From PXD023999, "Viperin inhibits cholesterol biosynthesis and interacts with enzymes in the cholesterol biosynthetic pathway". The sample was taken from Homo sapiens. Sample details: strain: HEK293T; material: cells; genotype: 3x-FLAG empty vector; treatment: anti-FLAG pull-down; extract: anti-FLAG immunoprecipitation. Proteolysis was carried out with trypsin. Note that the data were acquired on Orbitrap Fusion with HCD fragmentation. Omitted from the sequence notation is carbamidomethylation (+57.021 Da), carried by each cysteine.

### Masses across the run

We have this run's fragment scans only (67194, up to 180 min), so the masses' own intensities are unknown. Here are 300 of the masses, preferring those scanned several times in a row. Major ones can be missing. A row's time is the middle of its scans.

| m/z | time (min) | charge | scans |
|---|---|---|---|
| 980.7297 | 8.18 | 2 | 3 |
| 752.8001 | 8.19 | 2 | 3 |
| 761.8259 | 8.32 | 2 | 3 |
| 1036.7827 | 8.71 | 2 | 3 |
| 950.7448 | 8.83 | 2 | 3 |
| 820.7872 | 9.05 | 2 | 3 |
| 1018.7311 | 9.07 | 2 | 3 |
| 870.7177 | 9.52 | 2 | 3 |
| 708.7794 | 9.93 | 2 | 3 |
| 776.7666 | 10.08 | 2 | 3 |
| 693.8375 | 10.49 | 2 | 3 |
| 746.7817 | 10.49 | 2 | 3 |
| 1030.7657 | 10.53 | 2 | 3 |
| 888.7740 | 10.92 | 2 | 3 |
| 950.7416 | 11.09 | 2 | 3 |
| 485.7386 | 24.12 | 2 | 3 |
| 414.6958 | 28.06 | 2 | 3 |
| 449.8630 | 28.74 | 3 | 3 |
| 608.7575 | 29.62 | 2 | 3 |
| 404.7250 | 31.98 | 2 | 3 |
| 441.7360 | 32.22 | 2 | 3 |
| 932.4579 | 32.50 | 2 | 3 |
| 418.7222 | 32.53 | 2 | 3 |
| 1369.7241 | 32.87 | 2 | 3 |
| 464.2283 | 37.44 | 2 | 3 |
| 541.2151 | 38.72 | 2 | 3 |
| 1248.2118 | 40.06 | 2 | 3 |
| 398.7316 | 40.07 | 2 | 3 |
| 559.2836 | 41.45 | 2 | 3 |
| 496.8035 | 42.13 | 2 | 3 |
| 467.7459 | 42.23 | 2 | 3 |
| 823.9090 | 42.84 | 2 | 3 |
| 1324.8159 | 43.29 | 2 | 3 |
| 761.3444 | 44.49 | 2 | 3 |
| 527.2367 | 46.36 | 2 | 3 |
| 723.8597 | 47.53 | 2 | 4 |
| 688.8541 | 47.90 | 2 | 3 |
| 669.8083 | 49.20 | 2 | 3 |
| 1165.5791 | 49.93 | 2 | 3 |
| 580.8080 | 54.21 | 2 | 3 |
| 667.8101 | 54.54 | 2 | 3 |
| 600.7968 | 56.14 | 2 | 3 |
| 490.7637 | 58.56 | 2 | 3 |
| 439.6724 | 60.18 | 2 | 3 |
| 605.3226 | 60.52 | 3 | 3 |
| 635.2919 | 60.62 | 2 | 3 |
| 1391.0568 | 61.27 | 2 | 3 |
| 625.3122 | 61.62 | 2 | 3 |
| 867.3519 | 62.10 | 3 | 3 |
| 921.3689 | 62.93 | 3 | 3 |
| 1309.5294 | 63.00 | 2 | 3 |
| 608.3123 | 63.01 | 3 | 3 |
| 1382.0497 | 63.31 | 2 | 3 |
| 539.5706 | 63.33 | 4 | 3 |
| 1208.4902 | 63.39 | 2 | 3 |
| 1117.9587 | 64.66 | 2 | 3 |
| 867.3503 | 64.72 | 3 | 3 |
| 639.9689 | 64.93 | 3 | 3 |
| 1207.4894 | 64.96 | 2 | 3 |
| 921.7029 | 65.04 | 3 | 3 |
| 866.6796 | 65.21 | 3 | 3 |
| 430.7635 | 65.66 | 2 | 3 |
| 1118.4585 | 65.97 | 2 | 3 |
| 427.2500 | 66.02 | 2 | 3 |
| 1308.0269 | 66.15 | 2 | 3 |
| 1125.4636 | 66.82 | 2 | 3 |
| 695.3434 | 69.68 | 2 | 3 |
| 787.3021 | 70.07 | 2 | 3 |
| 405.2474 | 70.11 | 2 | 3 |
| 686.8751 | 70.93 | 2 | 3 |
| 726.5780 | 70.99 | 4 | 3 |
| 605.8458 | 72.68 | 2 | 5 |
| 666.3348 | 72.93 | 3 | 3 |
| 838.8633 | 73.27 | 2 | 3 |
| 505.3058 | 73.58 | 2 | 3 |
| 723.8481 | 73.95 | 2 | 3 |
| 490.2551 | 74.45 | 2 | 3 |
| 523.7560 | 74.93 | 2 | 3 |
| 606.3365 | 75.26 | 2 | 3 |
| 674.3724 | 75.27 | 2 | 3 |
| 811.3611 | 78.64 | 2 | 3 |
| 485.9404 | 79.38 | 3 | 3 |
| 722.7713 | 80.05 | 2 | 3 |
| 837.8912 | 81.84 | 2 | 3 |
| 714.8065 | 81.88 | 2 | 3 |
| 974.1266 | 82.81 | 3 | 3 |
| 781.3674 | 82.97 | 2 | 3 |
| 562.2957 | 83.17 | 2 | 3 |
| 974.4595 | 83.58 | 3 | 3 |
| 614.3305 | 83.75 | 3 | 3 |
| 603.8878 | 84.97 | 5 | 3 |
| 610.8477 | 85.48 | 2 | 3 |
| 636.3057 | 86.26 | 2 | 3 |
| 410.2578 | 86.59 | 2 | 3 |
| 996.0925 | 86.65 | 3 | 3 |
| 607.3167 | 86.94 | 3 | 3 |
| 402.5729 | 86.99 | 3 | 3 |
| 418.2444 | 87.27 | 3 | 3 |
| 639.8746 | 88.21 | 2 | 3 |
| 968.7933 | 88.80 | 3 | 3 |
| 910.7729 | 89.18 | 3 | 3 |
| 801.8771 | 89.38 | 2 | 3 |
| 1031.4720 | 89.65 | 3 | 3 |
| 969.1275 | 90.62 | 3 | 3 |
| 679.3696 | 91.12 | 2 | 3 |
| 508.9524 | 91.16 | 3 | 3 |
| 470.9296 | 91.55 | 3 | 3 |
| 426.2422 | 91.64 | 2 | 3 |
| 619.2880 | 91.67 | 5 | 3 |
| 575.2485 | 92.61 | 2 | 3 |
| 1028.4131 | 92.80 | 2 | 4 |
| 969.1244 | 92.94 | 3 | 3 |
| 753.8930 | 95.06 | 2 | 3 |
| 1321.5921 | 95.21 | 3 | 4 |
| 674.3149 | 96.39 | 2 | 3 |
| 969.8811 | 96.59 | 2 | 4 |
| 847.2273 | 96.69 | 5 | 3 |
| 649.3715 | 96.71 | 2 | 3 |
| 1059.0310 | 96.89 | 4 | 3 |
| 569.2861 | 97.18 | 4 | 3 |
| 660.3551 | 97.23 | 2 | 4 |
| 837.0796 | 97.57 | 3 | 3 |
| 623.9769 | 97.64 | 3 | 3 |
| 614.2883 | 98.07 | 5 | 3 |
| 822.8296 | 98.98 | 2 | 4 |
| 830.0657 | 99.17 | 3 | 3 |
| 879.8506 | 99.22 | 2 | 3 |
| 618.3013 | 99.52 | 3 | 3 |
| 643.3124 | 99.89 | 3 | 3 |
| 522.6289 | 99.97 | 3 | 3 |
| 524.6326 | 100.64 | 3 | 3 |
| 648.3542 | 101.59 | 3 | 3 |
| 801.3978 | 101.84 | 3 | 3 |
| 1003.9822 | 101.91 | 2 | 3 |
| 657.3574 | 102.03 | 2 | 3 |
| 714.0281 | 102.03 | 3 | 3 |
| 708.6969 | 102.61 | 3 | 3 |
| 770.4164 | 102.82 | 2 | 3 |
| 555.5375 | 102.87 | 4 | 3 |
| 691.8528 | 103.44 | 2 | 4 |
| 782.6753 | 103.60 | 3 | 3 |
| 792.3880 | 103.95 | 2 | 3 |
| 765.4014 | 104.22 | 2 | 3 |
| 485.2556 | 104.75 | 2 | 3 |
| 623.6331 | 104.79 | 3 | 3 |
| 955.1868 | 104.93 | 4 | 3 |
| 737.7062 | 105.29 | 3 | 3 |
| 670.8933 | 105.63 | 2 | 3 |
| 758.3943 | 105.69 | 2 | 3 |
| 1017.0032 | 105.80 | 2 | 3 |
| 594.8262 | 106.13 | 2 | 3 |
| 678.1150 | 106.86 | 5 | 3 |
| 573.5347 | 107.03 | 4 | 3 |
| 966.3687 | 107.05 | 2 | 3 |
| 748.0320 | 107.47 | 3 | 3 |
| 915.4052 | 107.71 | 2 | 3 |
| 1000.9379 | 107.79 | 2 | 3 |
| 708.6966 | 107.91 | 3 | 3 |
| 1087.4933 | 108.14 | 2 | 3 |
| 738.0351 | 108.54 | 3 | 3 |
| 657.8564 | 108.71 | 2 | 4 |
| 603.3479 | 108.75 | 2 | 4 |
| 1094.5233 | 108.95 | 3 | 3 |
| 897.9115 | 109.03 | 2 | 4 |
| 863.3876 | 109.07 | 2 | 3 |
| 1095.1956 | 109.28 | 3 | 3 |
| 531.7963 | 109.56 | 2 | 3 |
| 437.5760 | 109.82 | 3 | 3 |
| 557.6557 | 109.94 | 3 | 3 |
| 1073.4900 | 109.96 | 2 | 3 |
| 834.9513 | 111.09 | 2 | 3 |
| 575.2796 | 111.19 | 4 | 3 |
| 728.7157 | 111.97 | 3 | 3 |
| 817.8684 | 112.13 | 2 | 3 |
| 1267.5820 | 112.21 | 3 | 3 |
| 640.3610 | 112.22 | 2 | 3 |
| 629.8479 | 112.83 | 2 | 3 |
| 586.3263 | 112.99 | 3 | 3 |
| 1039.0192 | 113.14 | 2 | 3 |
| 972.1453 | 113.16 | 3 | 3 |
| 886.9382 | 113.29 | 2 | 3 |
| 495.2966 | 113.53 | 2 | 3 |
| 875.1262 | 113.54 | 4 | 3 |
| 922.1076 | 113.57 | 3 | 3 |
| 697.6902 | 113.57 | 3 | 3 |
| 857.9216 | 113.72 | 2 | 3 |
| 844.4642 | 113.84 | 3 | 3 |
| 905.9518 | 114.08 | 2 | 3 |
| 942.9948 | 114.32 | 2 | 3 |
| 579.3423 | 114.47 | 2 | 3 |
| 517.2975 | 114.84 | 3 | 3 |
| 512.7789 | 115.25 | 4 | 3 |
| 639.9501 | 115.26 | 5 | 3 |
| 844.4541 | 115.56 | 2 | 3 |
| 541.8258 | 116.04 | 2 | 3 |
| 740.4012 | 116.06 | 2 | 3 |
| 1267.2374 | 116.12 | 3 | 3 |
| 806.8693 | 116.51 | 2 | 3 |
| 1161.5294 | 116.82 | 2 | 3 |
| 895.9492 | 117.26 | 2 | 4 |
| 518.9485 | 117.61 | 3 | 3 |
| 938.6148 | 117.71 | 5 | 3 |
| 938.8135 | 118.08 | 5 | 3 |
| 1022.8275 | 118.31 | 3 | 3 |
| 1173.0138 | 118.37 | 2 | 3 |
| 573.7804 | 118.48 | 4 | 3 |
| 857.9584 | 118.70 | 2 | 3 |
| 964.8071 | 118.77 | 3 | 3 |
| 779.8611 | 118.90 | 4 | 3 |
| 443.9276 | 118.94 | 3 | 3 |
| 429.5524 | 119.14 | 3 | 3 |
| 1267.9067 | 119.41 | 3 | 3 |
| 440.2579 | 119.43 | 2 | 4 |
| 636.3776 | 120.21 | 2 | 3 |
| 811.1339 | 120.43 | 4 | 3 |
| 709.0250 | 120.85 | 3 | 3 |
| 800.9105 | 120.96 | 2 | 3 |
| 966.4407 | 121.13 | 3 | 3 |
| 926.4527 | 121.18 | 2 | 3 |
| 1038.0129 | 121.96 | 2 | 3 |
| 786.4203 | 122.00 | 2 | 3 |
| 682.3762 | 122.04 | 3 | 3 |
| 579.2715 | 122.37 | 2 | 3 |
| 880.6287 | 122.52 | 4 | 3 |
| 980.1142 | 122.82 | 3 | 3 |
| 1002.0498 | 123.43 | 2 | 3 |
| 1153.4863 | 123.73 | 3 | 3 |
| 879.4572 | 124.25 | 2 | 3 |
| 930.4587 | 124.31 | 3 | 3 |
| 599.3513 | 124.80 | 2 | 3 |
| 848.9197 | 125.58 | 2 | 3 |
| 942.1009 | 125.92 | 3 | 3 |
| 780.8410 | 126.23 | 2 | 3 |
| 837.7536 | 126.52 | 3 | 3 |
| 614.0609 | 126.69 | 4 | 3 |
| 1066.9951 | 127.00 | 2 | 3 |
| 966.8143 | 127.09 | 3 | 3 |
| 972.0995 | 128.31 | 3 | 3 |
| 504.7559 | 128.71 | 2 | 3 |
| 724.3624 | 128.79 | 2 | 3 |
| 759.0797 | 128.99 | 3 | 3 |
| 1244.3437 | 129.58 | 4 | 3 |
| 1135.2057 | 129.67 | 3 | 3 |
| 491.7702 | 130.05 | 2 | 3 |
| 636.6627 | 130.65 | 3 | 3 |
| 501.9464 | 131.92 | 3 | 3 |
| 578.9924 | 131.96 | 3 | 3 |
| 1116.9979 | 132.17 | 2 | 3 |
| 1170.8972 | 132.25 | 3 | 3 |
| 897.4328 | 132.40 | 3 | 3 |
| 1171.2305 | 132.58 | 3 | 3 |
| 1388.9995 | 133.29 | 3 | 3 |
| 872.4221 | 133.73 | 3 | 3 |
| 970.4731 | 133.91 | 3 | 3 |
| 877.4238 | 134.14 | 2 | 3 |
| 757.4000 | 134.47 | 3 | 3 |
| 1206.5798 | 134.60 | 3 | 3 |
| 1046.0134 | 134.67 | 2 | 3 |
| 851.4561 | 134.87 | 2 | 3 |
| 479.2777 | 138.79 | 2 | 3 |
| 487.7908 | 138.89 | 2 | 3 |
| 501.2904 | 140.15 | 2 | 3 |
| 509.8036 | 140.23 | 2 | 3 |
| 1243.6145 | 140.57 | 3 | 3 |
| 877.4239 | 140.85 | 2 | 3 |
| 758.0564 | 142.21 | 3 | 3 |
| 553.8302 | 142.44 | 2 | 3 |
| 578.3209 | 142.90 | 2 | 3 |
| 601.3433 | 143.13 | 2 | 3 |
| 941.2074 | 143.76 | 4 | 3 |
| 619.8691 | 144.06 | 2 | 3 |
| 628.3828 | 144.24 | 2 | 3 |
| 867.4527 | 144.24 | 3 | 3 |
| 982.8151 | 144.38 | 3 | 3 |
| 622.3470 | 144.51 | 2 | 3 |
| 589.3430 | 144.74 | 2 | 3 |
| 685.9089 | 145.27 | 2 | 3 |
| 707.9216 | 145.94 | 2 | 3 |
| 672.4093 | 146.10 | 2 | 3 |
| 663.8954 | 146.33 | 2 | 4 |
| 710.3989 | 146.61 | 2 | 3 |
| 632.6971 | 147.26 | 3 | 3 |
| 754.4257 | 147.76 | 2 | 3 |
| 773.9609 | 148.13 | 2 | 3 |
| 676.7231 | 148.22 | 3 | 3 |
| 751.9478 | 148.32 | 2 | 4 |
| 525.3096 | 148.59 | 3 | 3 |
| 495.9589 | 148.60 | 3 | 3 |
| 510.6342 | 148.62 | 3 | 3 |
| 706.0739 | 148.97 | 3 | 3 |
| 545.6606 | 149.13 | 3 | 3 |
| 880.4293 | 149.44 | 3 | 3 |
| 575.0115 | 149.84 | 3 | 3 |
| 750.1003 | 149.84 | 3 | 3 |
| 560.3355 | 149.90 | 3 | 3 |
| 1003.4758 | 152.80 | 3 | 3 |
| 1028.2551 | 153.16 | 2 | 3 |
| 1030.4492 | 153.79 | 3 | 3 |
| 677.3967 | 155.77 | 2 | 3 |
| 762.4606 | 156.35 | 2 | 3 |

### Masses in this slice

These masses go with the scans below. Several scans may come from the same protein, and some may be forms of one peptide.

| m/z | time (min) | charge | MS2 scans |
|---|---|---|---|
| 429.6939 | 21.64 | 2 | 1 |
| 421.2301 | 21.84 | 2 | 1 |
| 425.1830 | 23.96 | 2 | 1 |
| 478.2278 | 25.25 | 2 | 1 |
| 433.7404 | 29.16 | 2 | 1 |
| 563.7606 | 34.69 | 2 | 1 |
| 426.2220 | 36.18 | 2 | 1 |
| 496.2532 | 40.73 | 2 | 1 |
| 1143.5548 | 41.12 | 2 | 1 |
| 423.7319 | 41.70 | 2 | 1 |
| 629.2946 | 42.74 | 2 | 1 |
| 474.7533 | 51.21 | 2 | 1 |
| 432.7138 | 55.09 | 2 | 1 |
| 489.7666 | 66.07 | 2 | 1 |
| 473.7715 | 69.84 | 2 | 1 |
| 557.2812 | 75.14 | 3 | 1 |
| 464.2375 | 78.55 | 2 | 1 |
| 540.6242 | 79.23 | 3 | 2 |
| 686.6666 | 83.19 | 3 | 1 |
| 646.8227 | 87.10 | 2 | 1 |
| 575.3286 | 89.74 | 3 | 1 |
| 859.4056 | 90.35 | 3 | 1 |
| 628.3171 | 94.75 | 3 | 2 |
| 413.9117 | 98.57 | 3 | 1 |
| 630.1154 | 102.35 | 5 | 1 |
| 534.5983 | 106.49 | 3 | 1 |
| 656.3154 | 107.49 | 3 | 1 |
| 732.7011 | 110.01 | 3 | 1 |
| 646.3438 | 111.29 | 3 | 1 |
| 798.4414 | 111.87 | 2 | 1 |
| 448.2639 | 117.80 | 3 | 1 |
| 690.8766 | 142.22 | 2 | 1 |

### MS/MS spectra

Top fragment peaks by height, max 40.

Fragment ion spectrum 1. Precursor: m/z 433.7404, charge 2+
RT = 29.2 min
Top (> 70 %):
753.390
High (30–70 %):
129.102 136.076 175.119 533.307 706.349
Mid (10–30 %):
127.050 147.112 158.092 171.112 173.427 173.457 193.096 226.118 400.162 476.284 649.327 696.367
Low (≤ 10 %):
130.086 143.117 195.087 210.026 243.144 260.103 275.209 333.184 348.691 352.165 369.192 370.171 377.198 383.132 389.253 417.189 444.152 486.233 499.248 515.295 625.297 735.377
Peak assignments: 147.112 y1 +K, 275.209 y2 +K, 389.253 y3 +N, 476.284 y4 +S, 533.307 y5 +G, 696.367 y6 +Y, 348.691 y6²⁺, 753.390 y7 +G, 377.198 y7²⁺, 171.112 b2 +IG, 129.102 y1-H2O, 130.086 y1-NH3, 515.295 y5-H2O, 735.377 y7-H2O, 143.117 a2, 243.144 internal NK, 136.076 immonium Y
Peptide: IGYGSNKK (almost certain)

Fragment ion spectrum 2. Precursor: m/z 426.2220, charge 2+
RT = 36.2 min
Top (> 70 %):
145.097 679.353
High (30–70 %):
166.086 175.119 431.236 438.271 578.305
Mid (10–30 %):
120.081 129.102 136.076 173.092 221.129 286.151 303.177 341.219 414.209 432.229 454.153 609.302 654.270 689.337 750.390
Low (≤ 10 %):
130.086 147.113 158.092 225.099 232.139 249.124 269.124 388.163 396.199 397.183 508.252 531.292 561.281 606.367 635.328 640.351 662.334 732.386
Peak assignments: 175.119 y1 +R, 303.177 y2 +Q, 431.236 y3 +Q, 578.305 y4 +F, 679.353 y5 +T, 750.390 y6 +A, 173.092 b2 +TA, 158.092 y1-NH3, 286.151 y2-NH3, 414.209 y3-NH3, 561.281 y4-NH3, 732.386 y6-H2O, 145.097 a2, 221.129 internal TF-CO, 249.124 internal TF, 120.081 immonium F
Peptide: TATFQQR (almost certain)

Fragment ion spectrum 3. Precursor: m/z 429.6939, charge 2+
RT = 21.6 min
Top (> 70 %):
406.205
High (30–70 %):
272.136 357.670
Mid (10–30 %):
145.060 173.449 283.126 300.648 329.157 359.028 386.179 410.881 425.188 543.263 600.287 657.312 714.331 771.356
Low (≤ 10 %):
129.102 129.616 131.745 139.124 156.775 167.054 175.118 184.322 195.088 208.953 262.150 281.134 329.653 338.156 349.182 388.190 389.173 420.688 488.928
Peak assignments: 175.118 y1 +R, 262.150 y2 +S, 349.182 y3 +S, 406.205 y4 +G, 543.263 y5 +H, 272.136 y5²⁺, 600.287 y6 +G, 300.648 y6²⁺, 657.312 y7 +G, 329.157 y7²⁺, 714.331 y8 +G, 357.670 y8²⁺, 771.356 y9 +G, 386.179 y9²⁺, 145.060 b2 +SG, 388.190 y4-H2O, 389.173 y4-NH3, 420.688 prec-H2O²⁺, 195.088 internal GH
Peptide: SGGGGHGSSR (almost certain)

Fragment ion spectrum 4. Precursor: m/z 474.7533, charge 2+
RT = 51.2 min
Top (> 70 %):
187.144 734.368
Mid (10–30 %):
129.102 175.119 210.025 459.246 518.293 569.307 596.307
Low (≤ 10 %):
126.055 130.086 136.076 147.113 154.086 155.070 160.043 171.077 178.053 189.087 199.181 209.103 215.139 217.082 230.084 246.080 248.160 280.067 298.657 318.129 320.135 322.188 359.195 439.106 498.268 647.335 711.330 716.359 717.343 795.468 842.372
Peak assignments: 175.119 y1 +R, 518.293 y4 +TIE, 647.335 y5 +E, 734.368 y6 +S, 215.139 b2 +TI, 716.359 y6-H2O, 717.343 y6-NH3, 187.144 a2, 318.129 internal SET
Peptide: TISETIER (almost certain)
Probably mixed in: SEEAHAEDSVMDHHFR [z=4] - 217.082 b2, 322.188 y2, 459.246 y3, 596.307 y4, 711.330 y5, 842.372 y6

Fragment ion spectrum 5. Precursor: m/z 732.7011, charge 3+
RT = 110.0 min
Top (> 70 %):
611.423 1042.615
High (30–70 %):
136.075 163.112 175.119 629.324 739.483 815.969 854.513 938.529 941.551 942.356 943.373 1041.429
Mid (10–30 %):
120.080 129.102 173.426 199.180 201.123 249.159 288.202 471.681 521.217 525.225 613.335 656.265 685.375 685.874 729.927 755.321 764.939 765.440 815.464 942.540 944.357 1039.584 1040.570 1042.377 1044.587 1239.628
Peak assignments: 175.119 y1 +R, 288.202 y2 +L, 611.423 y5 +PIL, 739.483 y6 +Q, 854.513 y7 +D, 941.551 y8 +S, 525.225 b4, 656.265 b5 +M, 942.356 b8 +N(deam)GN, 471.681 b8²⁺, 1041.429 b9 +V, 521.217 b9²⁺
Peptide: CNLHMN(deam)GNVITSDQPILLR (more likely than not); else CNLHMNGN(deam)VITSDQPILLR (less likely)
The doubt is over which residue is modified.

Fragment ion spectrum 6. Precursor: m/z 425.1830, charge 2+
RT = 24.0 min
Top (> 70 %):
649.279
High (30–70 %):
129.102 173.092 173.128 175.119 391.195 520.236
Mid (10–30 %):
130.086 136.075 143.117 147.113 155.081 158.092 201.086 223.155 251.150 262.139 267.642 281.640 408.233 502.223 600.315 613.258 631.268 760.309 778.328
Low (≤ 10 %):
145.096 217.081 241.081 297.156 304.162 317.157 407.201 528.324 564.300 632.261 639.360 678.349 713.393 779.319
Peak assignments: 175.119 y1 +R, 304.162 y2 +E, 391.195 y3 +S, 520.236 y4 +E, 649.279 y5 +E, 778.328 y6 +E, 201.086 b2 +AE, 158.092 y1-NH3, 502.223 y4-H2O, 631.268 y5-H2O, 760.309 y6-H2O, 173.092 a2, 217.081 internal ES
Peptide: AEEESER (almost certain)

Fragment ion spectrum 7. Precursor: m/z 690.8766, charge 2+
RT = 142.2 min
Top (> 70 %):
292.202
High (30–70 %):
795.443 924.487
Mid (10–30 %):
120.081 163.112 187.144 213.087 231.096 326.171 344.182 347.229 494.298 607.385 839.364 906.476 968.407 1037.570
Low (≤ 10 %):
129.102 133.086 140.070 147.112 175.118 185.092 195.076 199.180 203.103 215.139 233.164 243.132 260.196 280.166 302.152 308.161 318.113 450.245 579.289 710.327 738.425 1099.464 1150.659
Peak assignments: 147.112 y1 +K, 260.196 y2 +L, 347.229 y3 +S, 494.298 y4 +F, 607.385 y5 +L, 738.425 y6 +M, 795.443 y7 +G, 924.487 y8 +E, 1037.570 y9 +L, 1150.659 y10 +L, 231.096 b2 +ET, 344.182 b3 +L, 129.102 y1-H2O, 906.476 y8-H2O, 213.087 b2-H2O, 326.171 b3-H2O, 203.103 a2, 187.144 internal TL-CO, 215.139 internal TL, 243.132 internal LE, 302.152 internal GML, 318.113 internal EGM, 120.081 immonium F
Peptide: ETLLEGMLFSLK (almost certain)

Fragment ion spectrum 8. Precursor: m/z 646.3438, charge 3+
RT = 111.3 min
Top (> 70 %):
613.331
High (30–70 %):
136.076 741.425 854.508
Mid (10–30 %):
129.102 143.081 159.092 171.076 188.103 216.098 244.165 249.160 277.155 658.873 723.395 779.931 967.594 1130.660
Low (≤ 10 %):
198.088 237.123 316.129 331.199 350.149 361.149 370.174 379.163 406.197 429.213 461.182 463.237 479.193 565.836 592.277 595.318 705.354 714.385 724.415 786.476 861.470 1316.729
Peak assignments: none made
Peptide: none found

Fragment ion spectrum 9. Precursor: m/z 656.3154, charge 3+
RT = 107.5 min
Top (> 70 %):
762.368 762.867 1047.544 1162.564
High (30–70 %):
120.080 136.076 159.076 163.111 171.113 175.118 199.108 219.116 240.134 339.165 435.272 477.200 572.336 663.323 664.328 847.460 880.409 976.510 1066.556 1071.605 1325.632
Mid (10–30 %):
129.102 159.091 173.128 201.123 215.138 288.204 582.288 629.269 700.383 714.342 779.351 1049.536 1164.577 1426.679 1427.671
Peak assignments: 175.118 y1 +R, 288.204 y2 +L, 435.272 y3 +F, 572.336 y4 +H, 700.383 y5 +Q, 847.460 y6 +F, 976.510 y7 +E, 1047.544 y8 +A, 1162.564 y9 +D, 1325.632 y10 +Y, 663.323 y10²⁺, 1426.679 y11 +T, 762.368 y12²⁺ +P, 159.076 b2 +GT, 240.134 b3-H2O, 171.113 internal PT-CO, 173.128 internal TV-CO, 199.108 internal PT, 201.123 internal TV, 477.200 internal PTYD, 120.080 immonium F, 136.076 immonium Y, 762.867 y12²⁺ M+1, 1427.671 y11 M+1
Peptide: GTVGEPTYDAEFQHFLR (almost certain)

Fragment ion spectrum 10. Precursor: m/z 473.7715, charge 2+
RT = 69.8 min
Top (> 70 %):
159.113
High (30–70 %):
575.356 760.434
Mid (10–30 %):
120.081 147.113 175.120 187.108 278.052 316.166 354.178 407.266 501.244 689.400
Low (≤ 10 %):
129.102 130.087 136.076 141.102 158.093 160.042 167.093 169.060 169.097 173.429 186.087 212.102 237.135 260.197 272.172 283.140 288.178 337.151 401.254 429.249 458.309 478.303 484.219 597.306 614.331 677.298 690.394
Peak assignments: 147.113 y1 +K, 260.197 y2 +L, 407.266 y3 +F, 478.303 y4 +A, 575.356 y5 +P, 288.178 y5²⁺, 689.400 y6 +N, 760.434 y7 +A, 187.108 b2 +SV, 129.102 y1-H2O, 130.087 y1-NH3, 169.097 b2-H2O, 354.178 b4-H2O, 159.113 a2, 158.093 internal AN-CO, 186.087 internal AN, 212.102 internal NP, 283.140 internal ANP, 316.166 internal PAF, 429.249 internal PAFL, 120.081 immonium F
Peptide: SVANPAFLK (almost certain)

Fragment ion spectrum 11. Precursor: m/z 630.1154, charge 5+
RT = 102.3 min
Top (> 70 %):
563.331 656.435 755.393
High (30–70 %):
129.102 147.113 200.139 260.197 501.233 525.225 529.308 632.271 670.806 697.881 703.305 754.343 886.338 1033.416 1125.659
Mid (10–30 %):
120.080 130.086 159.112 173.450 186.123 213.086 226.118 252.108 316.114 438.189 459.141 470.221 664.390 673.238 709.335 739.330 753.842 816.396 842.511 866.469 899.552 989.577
Peak assignments: 147.113 y1 +K, 260.197 y2 +I, 656.435 y6, 899.552 y8 +KD, 1125.659 y10 +PE, 563.331 y10²⁺, 697.881 y13²⁺ +GPD, 755.393 y14²⁺ +D, 186.123 b2 +GK, 501.233 b5 +DEA, 632.271 b6 +M, 703.305 b7 +A, 816.396 b8 +I, 670.806 b13²⁺, 129.102 y1-H2O, 130.086 y1-NH3, 753.842 b15-H2O²⁺, 754.343 b15-NH3²⁺, 213.086 internal PD, 252.108 internal GGH, 316.114 internal DEA, 438.189 internal GGHW, 470.221 internal DPEK
Peptide: GKDEAMAIGGHWSPSLDGPDPEKDPSVLIK (highly likely)

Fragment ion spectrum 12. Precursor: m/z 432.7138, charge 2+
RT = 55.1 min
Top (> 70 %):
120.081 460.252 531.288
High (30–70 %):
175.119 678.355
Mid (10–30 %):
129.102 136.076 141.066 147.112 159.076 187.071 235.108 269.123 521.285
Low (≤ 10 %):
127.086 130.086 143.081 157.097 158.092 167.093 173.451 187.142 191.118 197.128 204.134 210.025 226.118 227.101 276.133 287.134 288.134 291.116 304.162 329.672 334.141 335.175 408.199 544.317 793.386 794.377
Peak assignments: 175.119 y1 +R, 304.162 y2 +E, 460.252 y4 +GV, 531.288 y5 +A, 678.355 y6 +F, 793.386 y7 +D, 187.071 b2 +AD, 334.141 b3 +F, 158.092 y1-NH3, 287.134 y2-NH3, 159.076 a2, 129.102 internal GV-CO, 157.097 internal GV, 276.133 internal FAG, 120.081 immonium F
Peptide: ADFAGVER (almost certain)

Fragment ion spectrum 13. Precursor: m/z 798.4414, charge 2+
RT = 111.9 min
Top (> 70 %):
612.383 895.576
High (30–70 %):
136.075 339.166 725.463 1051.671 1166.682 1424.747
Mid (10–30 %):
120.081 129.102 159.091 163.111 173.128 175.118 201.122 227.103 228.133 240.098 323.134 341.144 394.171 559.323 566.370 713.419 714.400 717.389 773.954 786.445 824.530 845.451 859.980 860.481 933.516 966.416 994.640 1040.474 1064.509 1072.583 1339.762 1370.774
Peak assignments: 175.118 y1 +R, 612.383 y5, 725.463 y6 +I, 824.530 y7 +V, 895.576 y8 +A, 994.640 y9 +V, 1051.671 y10 +G, 1166.682 y11 +D, 240.098 b2-H2O, 341.144 b3-H2O, 1064.509 b11-NH3, 228.133 internal GVA
Peptide: EQTADGVAVIPVLQR (almost certain)

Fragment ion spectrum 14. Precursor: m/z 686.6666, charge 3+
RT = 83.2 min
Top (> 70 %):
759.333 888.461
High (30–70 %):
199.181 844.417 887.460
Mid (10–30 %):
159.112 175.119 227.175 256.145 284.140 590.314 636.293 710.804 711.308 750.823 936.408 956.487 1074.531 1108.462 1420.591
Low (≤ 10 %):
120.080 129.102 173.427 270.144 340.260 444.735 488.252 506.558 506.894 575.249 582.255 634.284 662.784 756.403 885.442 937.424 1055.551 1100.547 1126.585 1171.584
Peak assignments: 175.119 y1 +R, 636.293 y5, 936.408 y7 +YH, 1108.462 y9 +GD, 1420.591 y12 +PSQ, 710.804 y12²⁺, 759.333 y13²⁺ +P, 227.175 b2 +II, 340.260 b3 +L, 750.823 y13-NH3²⁺, 199.181 a2, 582.255 internal PPSQGD, 120.080 immonium F, 711.308 y12²⁺ M+1
Peptide: IILSNPPSQGDYHGCPFR (highly likely)

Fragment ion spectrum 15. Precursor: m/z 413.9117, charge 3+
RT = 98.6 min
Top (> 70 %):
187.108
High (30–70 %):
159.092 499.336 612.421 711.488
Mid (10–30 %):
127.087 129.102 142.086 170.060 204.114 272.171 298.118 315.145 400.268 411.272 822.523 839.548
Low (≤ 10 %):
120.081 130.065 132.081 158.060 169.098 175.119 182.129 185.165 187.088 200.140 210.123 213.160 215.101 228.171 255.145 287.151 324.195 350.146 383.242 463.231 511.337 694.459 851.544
Peak assignments: 175.119 y1 +R, 272.171 y2 +P, 400.268 y3 +K, 499.336 y4 +V, 612.421 y5 +I, 711.488 y6 +V, 839.548 y7 +Q, 215.101 b2 +DV, 255.145 y2-NH3, 383.242 y3-NH3, 694.459 y6-NH3, 822.523 y7-NH3, 187.108 a2, 185.165 internal VI-CO, 213.160 internal VI, 228.171 internal VK, 287.151 internal WQ-CO, 315.145 internal WQ, 159.092 immonium W
Peptide: DVWQVIVKPR (almost certain)

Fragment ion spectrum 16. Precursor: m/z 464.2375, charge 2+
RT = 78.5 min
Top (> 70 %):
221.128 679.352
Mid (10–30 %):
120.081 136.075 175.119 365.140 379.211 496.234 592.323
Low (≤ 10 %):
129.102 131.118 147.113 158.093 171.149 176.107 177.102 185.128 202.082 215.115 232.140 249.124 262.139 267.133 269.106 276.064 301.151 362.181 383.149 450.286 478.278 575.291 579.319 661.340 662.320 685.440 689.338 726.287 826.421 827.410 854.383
Peak assignments: 175.119 y1 +R, 232.140 y2 +G, 379.211 y3 +F, 478.278 y4 +V, 592.323 y5 +N, 679.352 y6 +S, 826.421 y7 +F, 249.124 b2 +TF, 158.093 y1-NH3, 215.115 y2-NH3, 362.181 y3-NH3, 575.291 y5-NH3, 661.340 y6-H2O, 662.320 y6-NH3, 221.128 a2, 202.082 internal SN, 301.151 internal SNV, 120.081 immonium F
Peptide: TFSNVFGR (almost certain)

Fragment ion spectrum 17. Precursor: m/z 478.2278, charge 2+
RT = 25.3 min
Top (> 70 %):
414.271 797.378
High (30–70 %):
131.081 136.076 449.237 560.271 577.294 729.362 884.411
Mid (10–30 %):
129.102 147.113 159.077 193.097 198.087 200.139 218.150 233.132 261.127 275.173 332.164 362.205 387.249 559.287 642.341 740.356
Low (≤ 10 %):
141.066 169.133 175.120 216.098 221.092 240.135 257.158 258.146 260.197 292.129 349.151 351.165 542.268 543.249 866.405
Peak assignments: 147.113 y1 +K, 275.173 y2 +Q, 362.205 y3 +S, 449.237 y4 +S, 577.294 y5 +Q, 740.356 y6 +Y, 797.378 y7 +G, 884.411 y8 +S, 159.077 b2 +AS, 216.098 b3 +G, 129.102 y1-H2O, 258.146 y2-NH3, 559.287 y5-H2O, 560.271 y5-NH3, 866.405 y8-H2O, 141.066 b2-H2O, 198.087 b3-H2O, 131.081 a2, 193.097 internal GY-CO, 221.092 internal GY, 292.129 internal YQ, 349.151 internal GYQ, 136.076 immonium Y
Peptide: ASGYQSSQK (almost certain)

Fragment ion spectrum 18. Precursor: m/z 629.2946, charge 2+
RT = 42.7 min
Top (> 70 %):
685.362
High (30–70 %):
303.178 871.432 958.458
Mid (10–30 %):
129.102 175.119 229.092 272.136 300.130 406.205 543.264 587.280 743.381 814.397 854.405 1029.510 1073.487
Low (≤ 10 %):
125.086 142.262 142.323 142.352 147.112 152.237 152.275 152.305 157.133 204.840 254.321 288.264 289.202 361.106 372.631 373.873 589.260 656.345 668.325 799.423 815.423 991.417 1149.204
Peak assignments: 175.119 y1 +R, 303.178 y2 +Q, 685.362 y6, 814.397 y7 +E, 871.432 y8 +G, 958.458 y9 +S, 229.092 b3 +GGN, 300.130 b4 +A, 854.405 y8-NH3, 272.136 a4
Peptide: GGNASGEPGLDQR (almost certain)

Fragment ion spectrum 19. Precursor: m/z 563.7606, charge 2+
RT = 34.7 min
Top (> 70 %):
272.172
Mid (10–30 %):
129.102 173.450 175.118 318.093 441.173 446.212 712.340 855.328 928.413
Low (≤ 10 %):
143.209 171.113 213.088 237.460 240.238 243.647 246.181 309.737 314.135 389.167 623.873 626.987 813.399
Peak assignments: 175.118 y1 +R, 272.172 y2 +P, 712.340 y6, 928.413 y8 +DT, 314.135 b3 +TPD, 171.113 a2, 213.088 internal PD, 441.173 internal PNND
Peptide: TPDTPNNDPR (almost certain)

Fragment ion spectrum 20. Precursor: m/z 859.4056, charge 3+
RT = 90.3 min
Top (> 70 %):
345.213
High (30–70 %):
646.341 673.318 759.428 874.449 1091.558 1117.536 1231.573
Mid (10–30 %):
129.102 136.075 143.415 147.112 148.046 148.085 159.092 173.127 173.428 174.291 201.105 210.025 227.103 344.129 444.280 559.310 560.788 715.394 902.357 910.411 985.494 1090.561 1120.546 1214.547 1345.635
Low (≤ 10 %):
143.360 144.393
Peak assignments: 147.112 y1 +K, 345.213 y3 +PT, 444.280 y4 +V, 559.310 y5 +D, 646.341 y6 +S, 759.428 y7 +L, 874.449 y8 +D, 1117.536 y10 +DQ, 1345.635 y12 +PM, 673.318 y12²⁺, 715.394 b7, 1231.573 b12, 129.102 y1-H2O, 985.494 y9-NH3, 1214.547 b12-NH3, 227.103 internal EP, 344.129 internal PMD
Peptide: SKLESGLTNGDEPMDQDLSDVPTK (highly likely)

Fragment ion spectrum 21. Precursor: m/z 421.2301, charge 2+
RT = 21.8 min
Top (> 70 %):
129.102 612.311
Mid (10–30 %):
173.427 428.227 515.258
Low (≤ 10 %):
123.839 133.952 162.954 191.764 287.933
Peak assignments: 428.227 y4, 515.258 y5 +S, 612.311 y6 +P, 129.102 y1-H2O
Peptide: TKPSHGSK (highly likely)

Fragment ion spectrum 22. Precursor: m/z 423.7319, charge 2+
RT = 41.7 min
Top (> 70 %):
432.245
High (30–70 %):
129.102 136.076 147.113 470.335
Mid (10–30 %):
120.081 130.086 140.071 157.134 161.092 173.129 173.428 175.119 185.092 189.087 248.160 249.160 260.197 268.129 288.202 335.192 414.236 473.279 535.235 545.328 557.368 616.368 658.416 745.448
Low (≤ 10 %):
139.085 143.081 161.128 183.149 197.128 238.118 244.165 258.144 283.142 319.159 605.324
Peak assignments: 147.113 y1 +K, 248.160 y2 +T, 335.192 y3 +S, 432.245 y4 +P, 545.328 y5 +L, 616.368 y6 +A, 129.102 y1-H2O, 130.086 y1-NH3, 414.236 y4-H2O
Peptide: ETALPSTK (highly likely)

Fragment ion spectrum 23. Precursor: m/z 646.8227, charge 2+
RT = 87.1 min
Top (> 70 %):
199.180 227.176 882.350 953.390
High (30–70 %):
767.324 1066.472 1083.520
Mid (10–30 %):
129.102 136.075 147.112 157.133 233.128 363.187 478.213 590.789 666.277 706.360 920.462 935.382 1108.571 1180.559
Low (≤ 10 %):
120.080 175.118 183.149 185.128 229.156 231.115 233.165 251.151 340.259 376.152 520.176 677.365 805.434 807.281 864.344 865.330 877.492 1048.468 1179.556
Peak assignments: 147.112 y1 +K, 363.187 y3 +TD, 478.213 y4 +D, 666.277 y6 +GM, 767.324 y7 +T, 882.350 y8 +N(deam), 953.390 y9 +A, 1066.472 y10 +I, 1179.556 y11 +L, 227.176 b2 +IL, 340.259 b3 +I, 129.102 y1-H2O, 864.344 y8-H2O, 865.330 y8-NH3, 935.382 y9-H2O, 1048.468 y10-H2O, 199.180 a2, 157.133 internal IA-CO, 185.128 internal IA
Peptide: ILIAN(deam)TGMDTDK (almost certain)

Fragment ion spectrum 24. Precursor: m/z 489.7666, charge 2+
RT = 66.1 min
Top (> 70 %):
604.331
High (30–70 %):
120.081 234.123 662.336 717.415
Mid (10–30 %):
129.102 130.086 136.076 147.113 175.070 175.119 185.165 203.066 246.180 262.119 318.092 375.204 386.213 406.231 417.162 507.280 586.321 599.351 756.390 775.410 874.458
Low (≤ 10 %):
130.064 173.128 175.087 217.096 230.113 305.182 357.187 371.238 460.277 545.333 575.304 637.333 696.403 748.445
Peak assignments: 147.113 y1 +K, 305.182 y3 +GT, 406.231 y4 +T, 507.280 y5 +T, 604.331 y6 +P, 717.415 y7 +L, 262.119 b2 +NF, 375.204 b3 +L, 129.102 y1-H2O, 130.086 y1-NH3, 586.321 y6-H2O, 234.123 a2, 120.081 immonium F
Peptide: NFLPTTGTK (almost certain)

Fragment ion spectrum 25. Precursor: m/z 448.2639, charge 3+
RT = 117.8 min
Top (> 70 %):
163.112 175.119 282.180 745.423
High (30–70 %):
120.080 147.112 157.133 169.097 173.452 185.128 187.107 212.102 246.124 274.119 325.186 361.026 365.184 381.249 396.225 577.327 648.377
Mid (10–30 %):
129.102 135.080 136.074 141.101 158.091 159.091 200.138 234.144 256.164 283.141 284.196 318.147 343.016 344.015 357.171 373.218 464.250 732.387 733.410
Peak assignments: 147.112 y1 +K, 234.144 y2 +S, 365.184 y3 +M, 464.250 y4 +V, 577.327 y5 +L, 648.377 y6 +A, 745.423 y7 +P, 373.218 y7²⁺, 185.128 b2 +AL, 256.164 b3 +A, 129.102 y1-H2O, 396.225 b5-H2O, 157.133 a2, 282.180 internal ALP, 284.196 internal ALV, 318.147 internal VMS, 381.249 internal PALV
Peptide: ALAASALPALVMSK (almost certain)

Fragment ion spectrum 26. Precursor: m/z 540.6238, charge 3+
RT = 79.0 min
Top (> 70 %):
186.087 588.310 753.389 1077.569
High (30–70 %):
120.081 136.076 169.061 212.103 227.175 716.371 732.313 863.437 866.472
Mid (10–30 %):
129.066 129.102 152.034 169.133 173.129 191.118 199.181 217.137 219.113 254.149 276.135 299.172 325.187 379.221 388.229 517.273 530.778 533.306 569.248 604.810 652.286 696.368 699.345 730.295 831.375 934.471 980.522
Compared with scan 1, this peptide measures about 753.38 Da heavier. Shared peaks include scan 1's y5, y6 and y7.
Peak assignments: 533.306 y5, 696.368 y6 +Y, 753.389 y7 +G, 866.472 y8 +I, 980.522 y9 +N, 1077.569 y10 +P, 604.810 y11²⁺ +M, 186.087 b2 +GQ, 299.172 b3 +I, 129.102 y1-H2O, 530.778 y10-NH3²⁺, 169.061 b2-NH3, 199.181 internal IL-CO, 212.103 internal PN, 227.175 internal IL, 325.187 internal PNI, 136.076 immonium Y
Peptide: GQILMPNIGYGSNKK (almost certain)
Probably mixed in: FAFQAEVNR [z=2] - 219.113 b2, 388.229 y3, 517.273 y4, 588.310 y5, 716.371 y6, 863.437 y7, 934.471 y8

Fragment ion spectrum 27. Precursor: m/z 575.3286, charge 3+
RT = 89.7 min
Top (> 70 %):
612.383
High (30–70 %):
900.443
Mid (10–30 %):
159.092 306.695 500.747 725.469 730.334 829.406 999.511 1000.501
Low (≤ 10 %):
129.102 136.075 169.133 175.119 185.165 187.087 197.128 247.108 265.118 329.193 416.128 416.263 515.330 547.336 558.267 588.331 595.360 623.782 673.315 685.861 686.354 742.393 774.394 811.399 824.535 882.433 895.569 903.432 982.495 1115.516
Compared with scan 13, the neutral mass is about 128.10 Da heavier. Shared peaks include scan 13's y1, y5, y6, y7 and y8.
Peak assignments: 175.119 y1 +R, 416.263 y3 +LQ, 515.330 y4 +V, 612.383 y5 +P, 306.695 y5²⁺, 725.469 y6 +I, 824.535 y7 +V, 895.569 y8 +A, 673.315 b6, 730.334 b7 +G, 829.406 b8 +V, 900.443 b9 +A, 999.511 b10 +V, 595.360 y5-NH3, 811.399 b8-H2O, 882.433 b9-H2O, 169.133 internal PV-CO, 197.128 internal PV
Peptide: KEQTADGVAVIPVLQR (almost certain)
Probably mixed in: EYWMDPEGEMKPGR [z=3] - 329.193 y3, 588.331 y5, 774.394 y7, 903.432 y8, 1115.516 y10

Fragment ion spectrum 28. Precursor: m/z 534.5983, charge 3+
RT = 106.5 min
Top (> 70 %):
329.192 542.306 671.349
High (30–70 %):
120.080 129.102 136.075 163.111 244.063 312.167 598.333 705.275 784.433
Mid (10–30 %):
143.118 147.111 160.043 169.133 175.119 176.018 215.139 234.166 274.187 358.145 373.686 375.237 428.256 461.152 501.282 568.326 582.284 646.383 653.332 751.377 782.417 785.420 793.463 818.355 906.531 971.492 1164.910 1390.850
Peak assignments: 175.119 y1 +R, 329.192 y3 +PG, 542.306 y5 +NV, 671.349 y6 +E, 784.433 y7 +L, 705.275 b6, 818.355 b7 +I, 312.167 y3-NH3, 653.332 y6-H2O
Peptide: LMGCQDILENVPGR (almost certain)

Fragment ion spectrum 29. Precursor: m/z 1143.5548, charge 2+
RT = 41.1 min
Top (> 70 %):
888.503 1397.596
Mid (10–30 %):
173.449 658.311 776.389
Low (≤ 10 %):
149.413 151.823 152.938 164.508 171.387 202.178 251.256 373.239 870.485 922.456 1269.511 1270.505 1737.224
Peak assignments: 888.503 y7, 1397.596 b12
Peptide: SCFSREPMMATVCVQQLLK via the M+1 peak (less likely)

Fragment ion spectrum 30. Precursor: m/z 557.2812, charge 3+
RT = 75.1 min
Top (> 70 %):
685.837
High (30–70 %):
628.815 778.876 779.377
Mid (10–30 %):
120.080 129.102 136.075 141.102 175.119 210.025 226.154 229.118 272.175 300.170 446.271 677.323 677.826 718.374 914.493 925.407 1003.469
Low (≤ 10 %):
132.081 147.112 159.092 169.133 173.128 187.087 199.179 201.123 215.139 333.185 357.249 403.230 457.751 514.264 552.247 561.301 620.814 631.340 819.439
Peak assignments: 175.119 y1 +R, 333.185 y3 +TG, 446.271 y4 +L, 561.301 y5 +D, 1003.469 y9, 628.815 y11²⁺ +PR, 685.837 y12²⁺ +N, 778.876 y13²⁺ +W, 300.170 b2 +LW, 677.323 y12-NH3²⁺, 272.175 a2, 201.123 internal DL-CO, 215.139 internal LT, 229.118 internal DL, 159.092 immonium W, 677.826 y12-NH3²⁺ M+1, 779.377 y13²⁺ M+1
Peptide: LWNPRPESEDLTGR (almost certain)

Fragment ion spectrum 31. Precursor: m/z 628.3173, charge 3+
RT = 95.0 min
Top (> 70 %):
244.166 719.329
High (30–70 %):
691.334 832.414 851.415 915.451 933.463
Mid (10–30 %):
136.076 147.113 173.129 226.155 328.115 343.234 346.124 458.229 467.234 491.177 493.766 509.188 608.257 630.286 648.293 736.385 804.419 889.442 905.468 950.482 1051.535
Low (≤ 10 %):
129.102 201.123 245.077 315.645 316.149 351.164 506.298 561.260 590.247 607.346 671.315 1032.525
Peak assignments: none made
Peptide: not identified

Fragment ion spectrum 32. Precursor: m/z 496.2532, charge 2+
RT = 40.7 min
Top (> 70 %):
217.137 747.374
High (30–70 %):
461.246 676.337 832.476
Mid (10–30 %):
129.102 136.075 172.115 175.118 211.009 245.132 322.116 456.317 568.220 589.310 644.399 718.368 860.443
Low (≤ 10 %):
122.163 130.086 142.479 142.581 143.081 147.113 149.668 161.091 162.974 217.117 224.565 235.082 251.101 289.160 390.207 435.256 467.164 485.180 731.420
Peak assignments: 175.118 y1 +R, 390.207 y4 +SAG, 461.246 y5 +A, 589.310 y6 +Q, 676.337 y7 +S, 747.374 y8 +A, 860.443 y9 +L, 245.132 b2 +ML, 217.137 a2
Peptide: MLASQASAGR (almost certain)

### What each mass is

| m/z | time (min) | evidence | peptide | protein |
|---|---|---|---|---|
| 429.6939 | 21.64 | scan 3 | SGGGGHGSSR | DDX3X |
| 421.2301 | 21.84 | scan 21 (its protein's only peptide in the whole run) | TKPSHGSK | MLLT1 (rests on one peptide) |
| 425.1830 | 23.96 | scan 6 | AEEESER | ASNS |
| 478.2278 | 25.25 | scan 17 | ASGYQSSQK | HDGF |
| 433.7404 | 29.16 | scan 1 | IGYGSNKK | RPL32 |
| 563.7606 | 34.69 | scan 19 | TPDTPNNDPR | PKN2 |
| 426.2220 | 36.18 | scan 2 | TATFQQR | POLDIP3 |
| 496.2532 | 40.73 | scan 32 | MLASQASAGR | INTS1 |
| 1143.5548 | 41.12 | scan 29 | SCFSREPMMATVCVQQLLK via the M+1 peak (only a guess) | HTT, if the peptide is right |
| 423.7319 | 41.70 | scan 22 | ETALPSTK | FIP1L1 |
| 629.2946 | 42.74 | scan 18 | GGNASGEPGLDQR | KDM3B |
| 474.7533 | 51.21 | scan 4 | TISETIER | TARS1 |
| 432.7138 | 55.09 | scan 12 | ADFAGVER | CCT2 |
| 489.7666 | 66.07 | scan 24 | NFLPTTGTK | PSMD8 |
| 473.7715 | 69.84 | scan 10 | SVANPAFLK | NUP88 |
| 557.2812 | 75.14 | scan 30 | LWNPRPESEDLTGR | WDTC1 |
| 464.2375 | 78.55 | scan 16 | TFSNVFGR | KDM3B |
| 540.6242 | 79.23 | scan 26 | GQILMPNIGYGSNKK | RPL32 |
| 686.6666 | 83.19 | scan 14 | IILSNPPSQGDYHGCPFR | PRIM2 |
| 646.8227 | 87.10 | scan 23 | ILIAN(deam)TGMDTDK | CCT2 |
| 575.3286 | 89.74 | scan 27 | KEQTADGVAVIPVLQR | NUDT5 |
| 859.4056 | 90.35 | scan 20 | SKLESGLTNGDEPMDQDLSDVPTK | CPSF2 |
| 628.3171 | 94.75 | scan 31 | unassigned | - |
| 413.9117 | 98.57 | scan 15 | DVWQVIVKPR | IRS4 |
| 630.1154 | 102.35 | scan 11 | GKDEAMAIGGHWSPSLDGPDPEKDPSVLIK | CCAR1 |
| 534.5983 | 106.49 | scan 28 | LMGCQDILENVPGR | PKN2 |
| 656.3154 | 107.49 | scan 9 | GTVGEPTYDAEFQHFLR | DYNC1H1 |
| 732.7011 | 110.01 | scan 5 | CNLHMN(deam)GNVITSDQPILLR (site uncertain) | POLDIP3 |
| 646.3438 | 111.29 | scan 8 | unassigned | - |
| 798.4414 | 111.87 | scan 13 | EQTADGVAVIPVLQR | NUDT5 |
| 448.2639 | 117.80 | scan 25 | ALAASALPALVMSK | RPL4 |
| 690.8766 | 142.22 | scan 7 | ETLLEGMLFSLK | LDLRAP1 |

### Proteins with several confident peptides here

- Scans 1 and 26: 2 peptides of Large ribosomal subunit protein eL32 (RPL32, P62910). These scans cover residues 51-65 of its 135 residues.
- Scans 2 and 5: 2 peptides of Polymerase delta-interacting protein 3 (POLDIP3, Q9BY77). These scans cover residues 47-53 and 346-364 of its 421 residues.
- Scans 12 and 23: 2 peptides of T-complex protein 1 subunit beta (CCT2, P78371). These scans cover residues 237-248 and 315-322 of its 535 residues.
- Scans 13 and 27: 2 peptides of ADP-sugar pyrophosphatase (NUDT5, Q9UKK9). These scans cover residues 55-70 of its 219 residues.
- Scans 16 and 18: 2 peptides of Lysine-specific demethylase 3B (KDM3B, Q7LBC6). These scans cover residues 326-338 and 764-771 of its 1761 residues.
- Scans 19 and 28: 2 peptides of Serine/threonine-protein kinase N2 (PKN2, Q16513). These scans cover residues 121-130 and 335-348 of its 984 residues.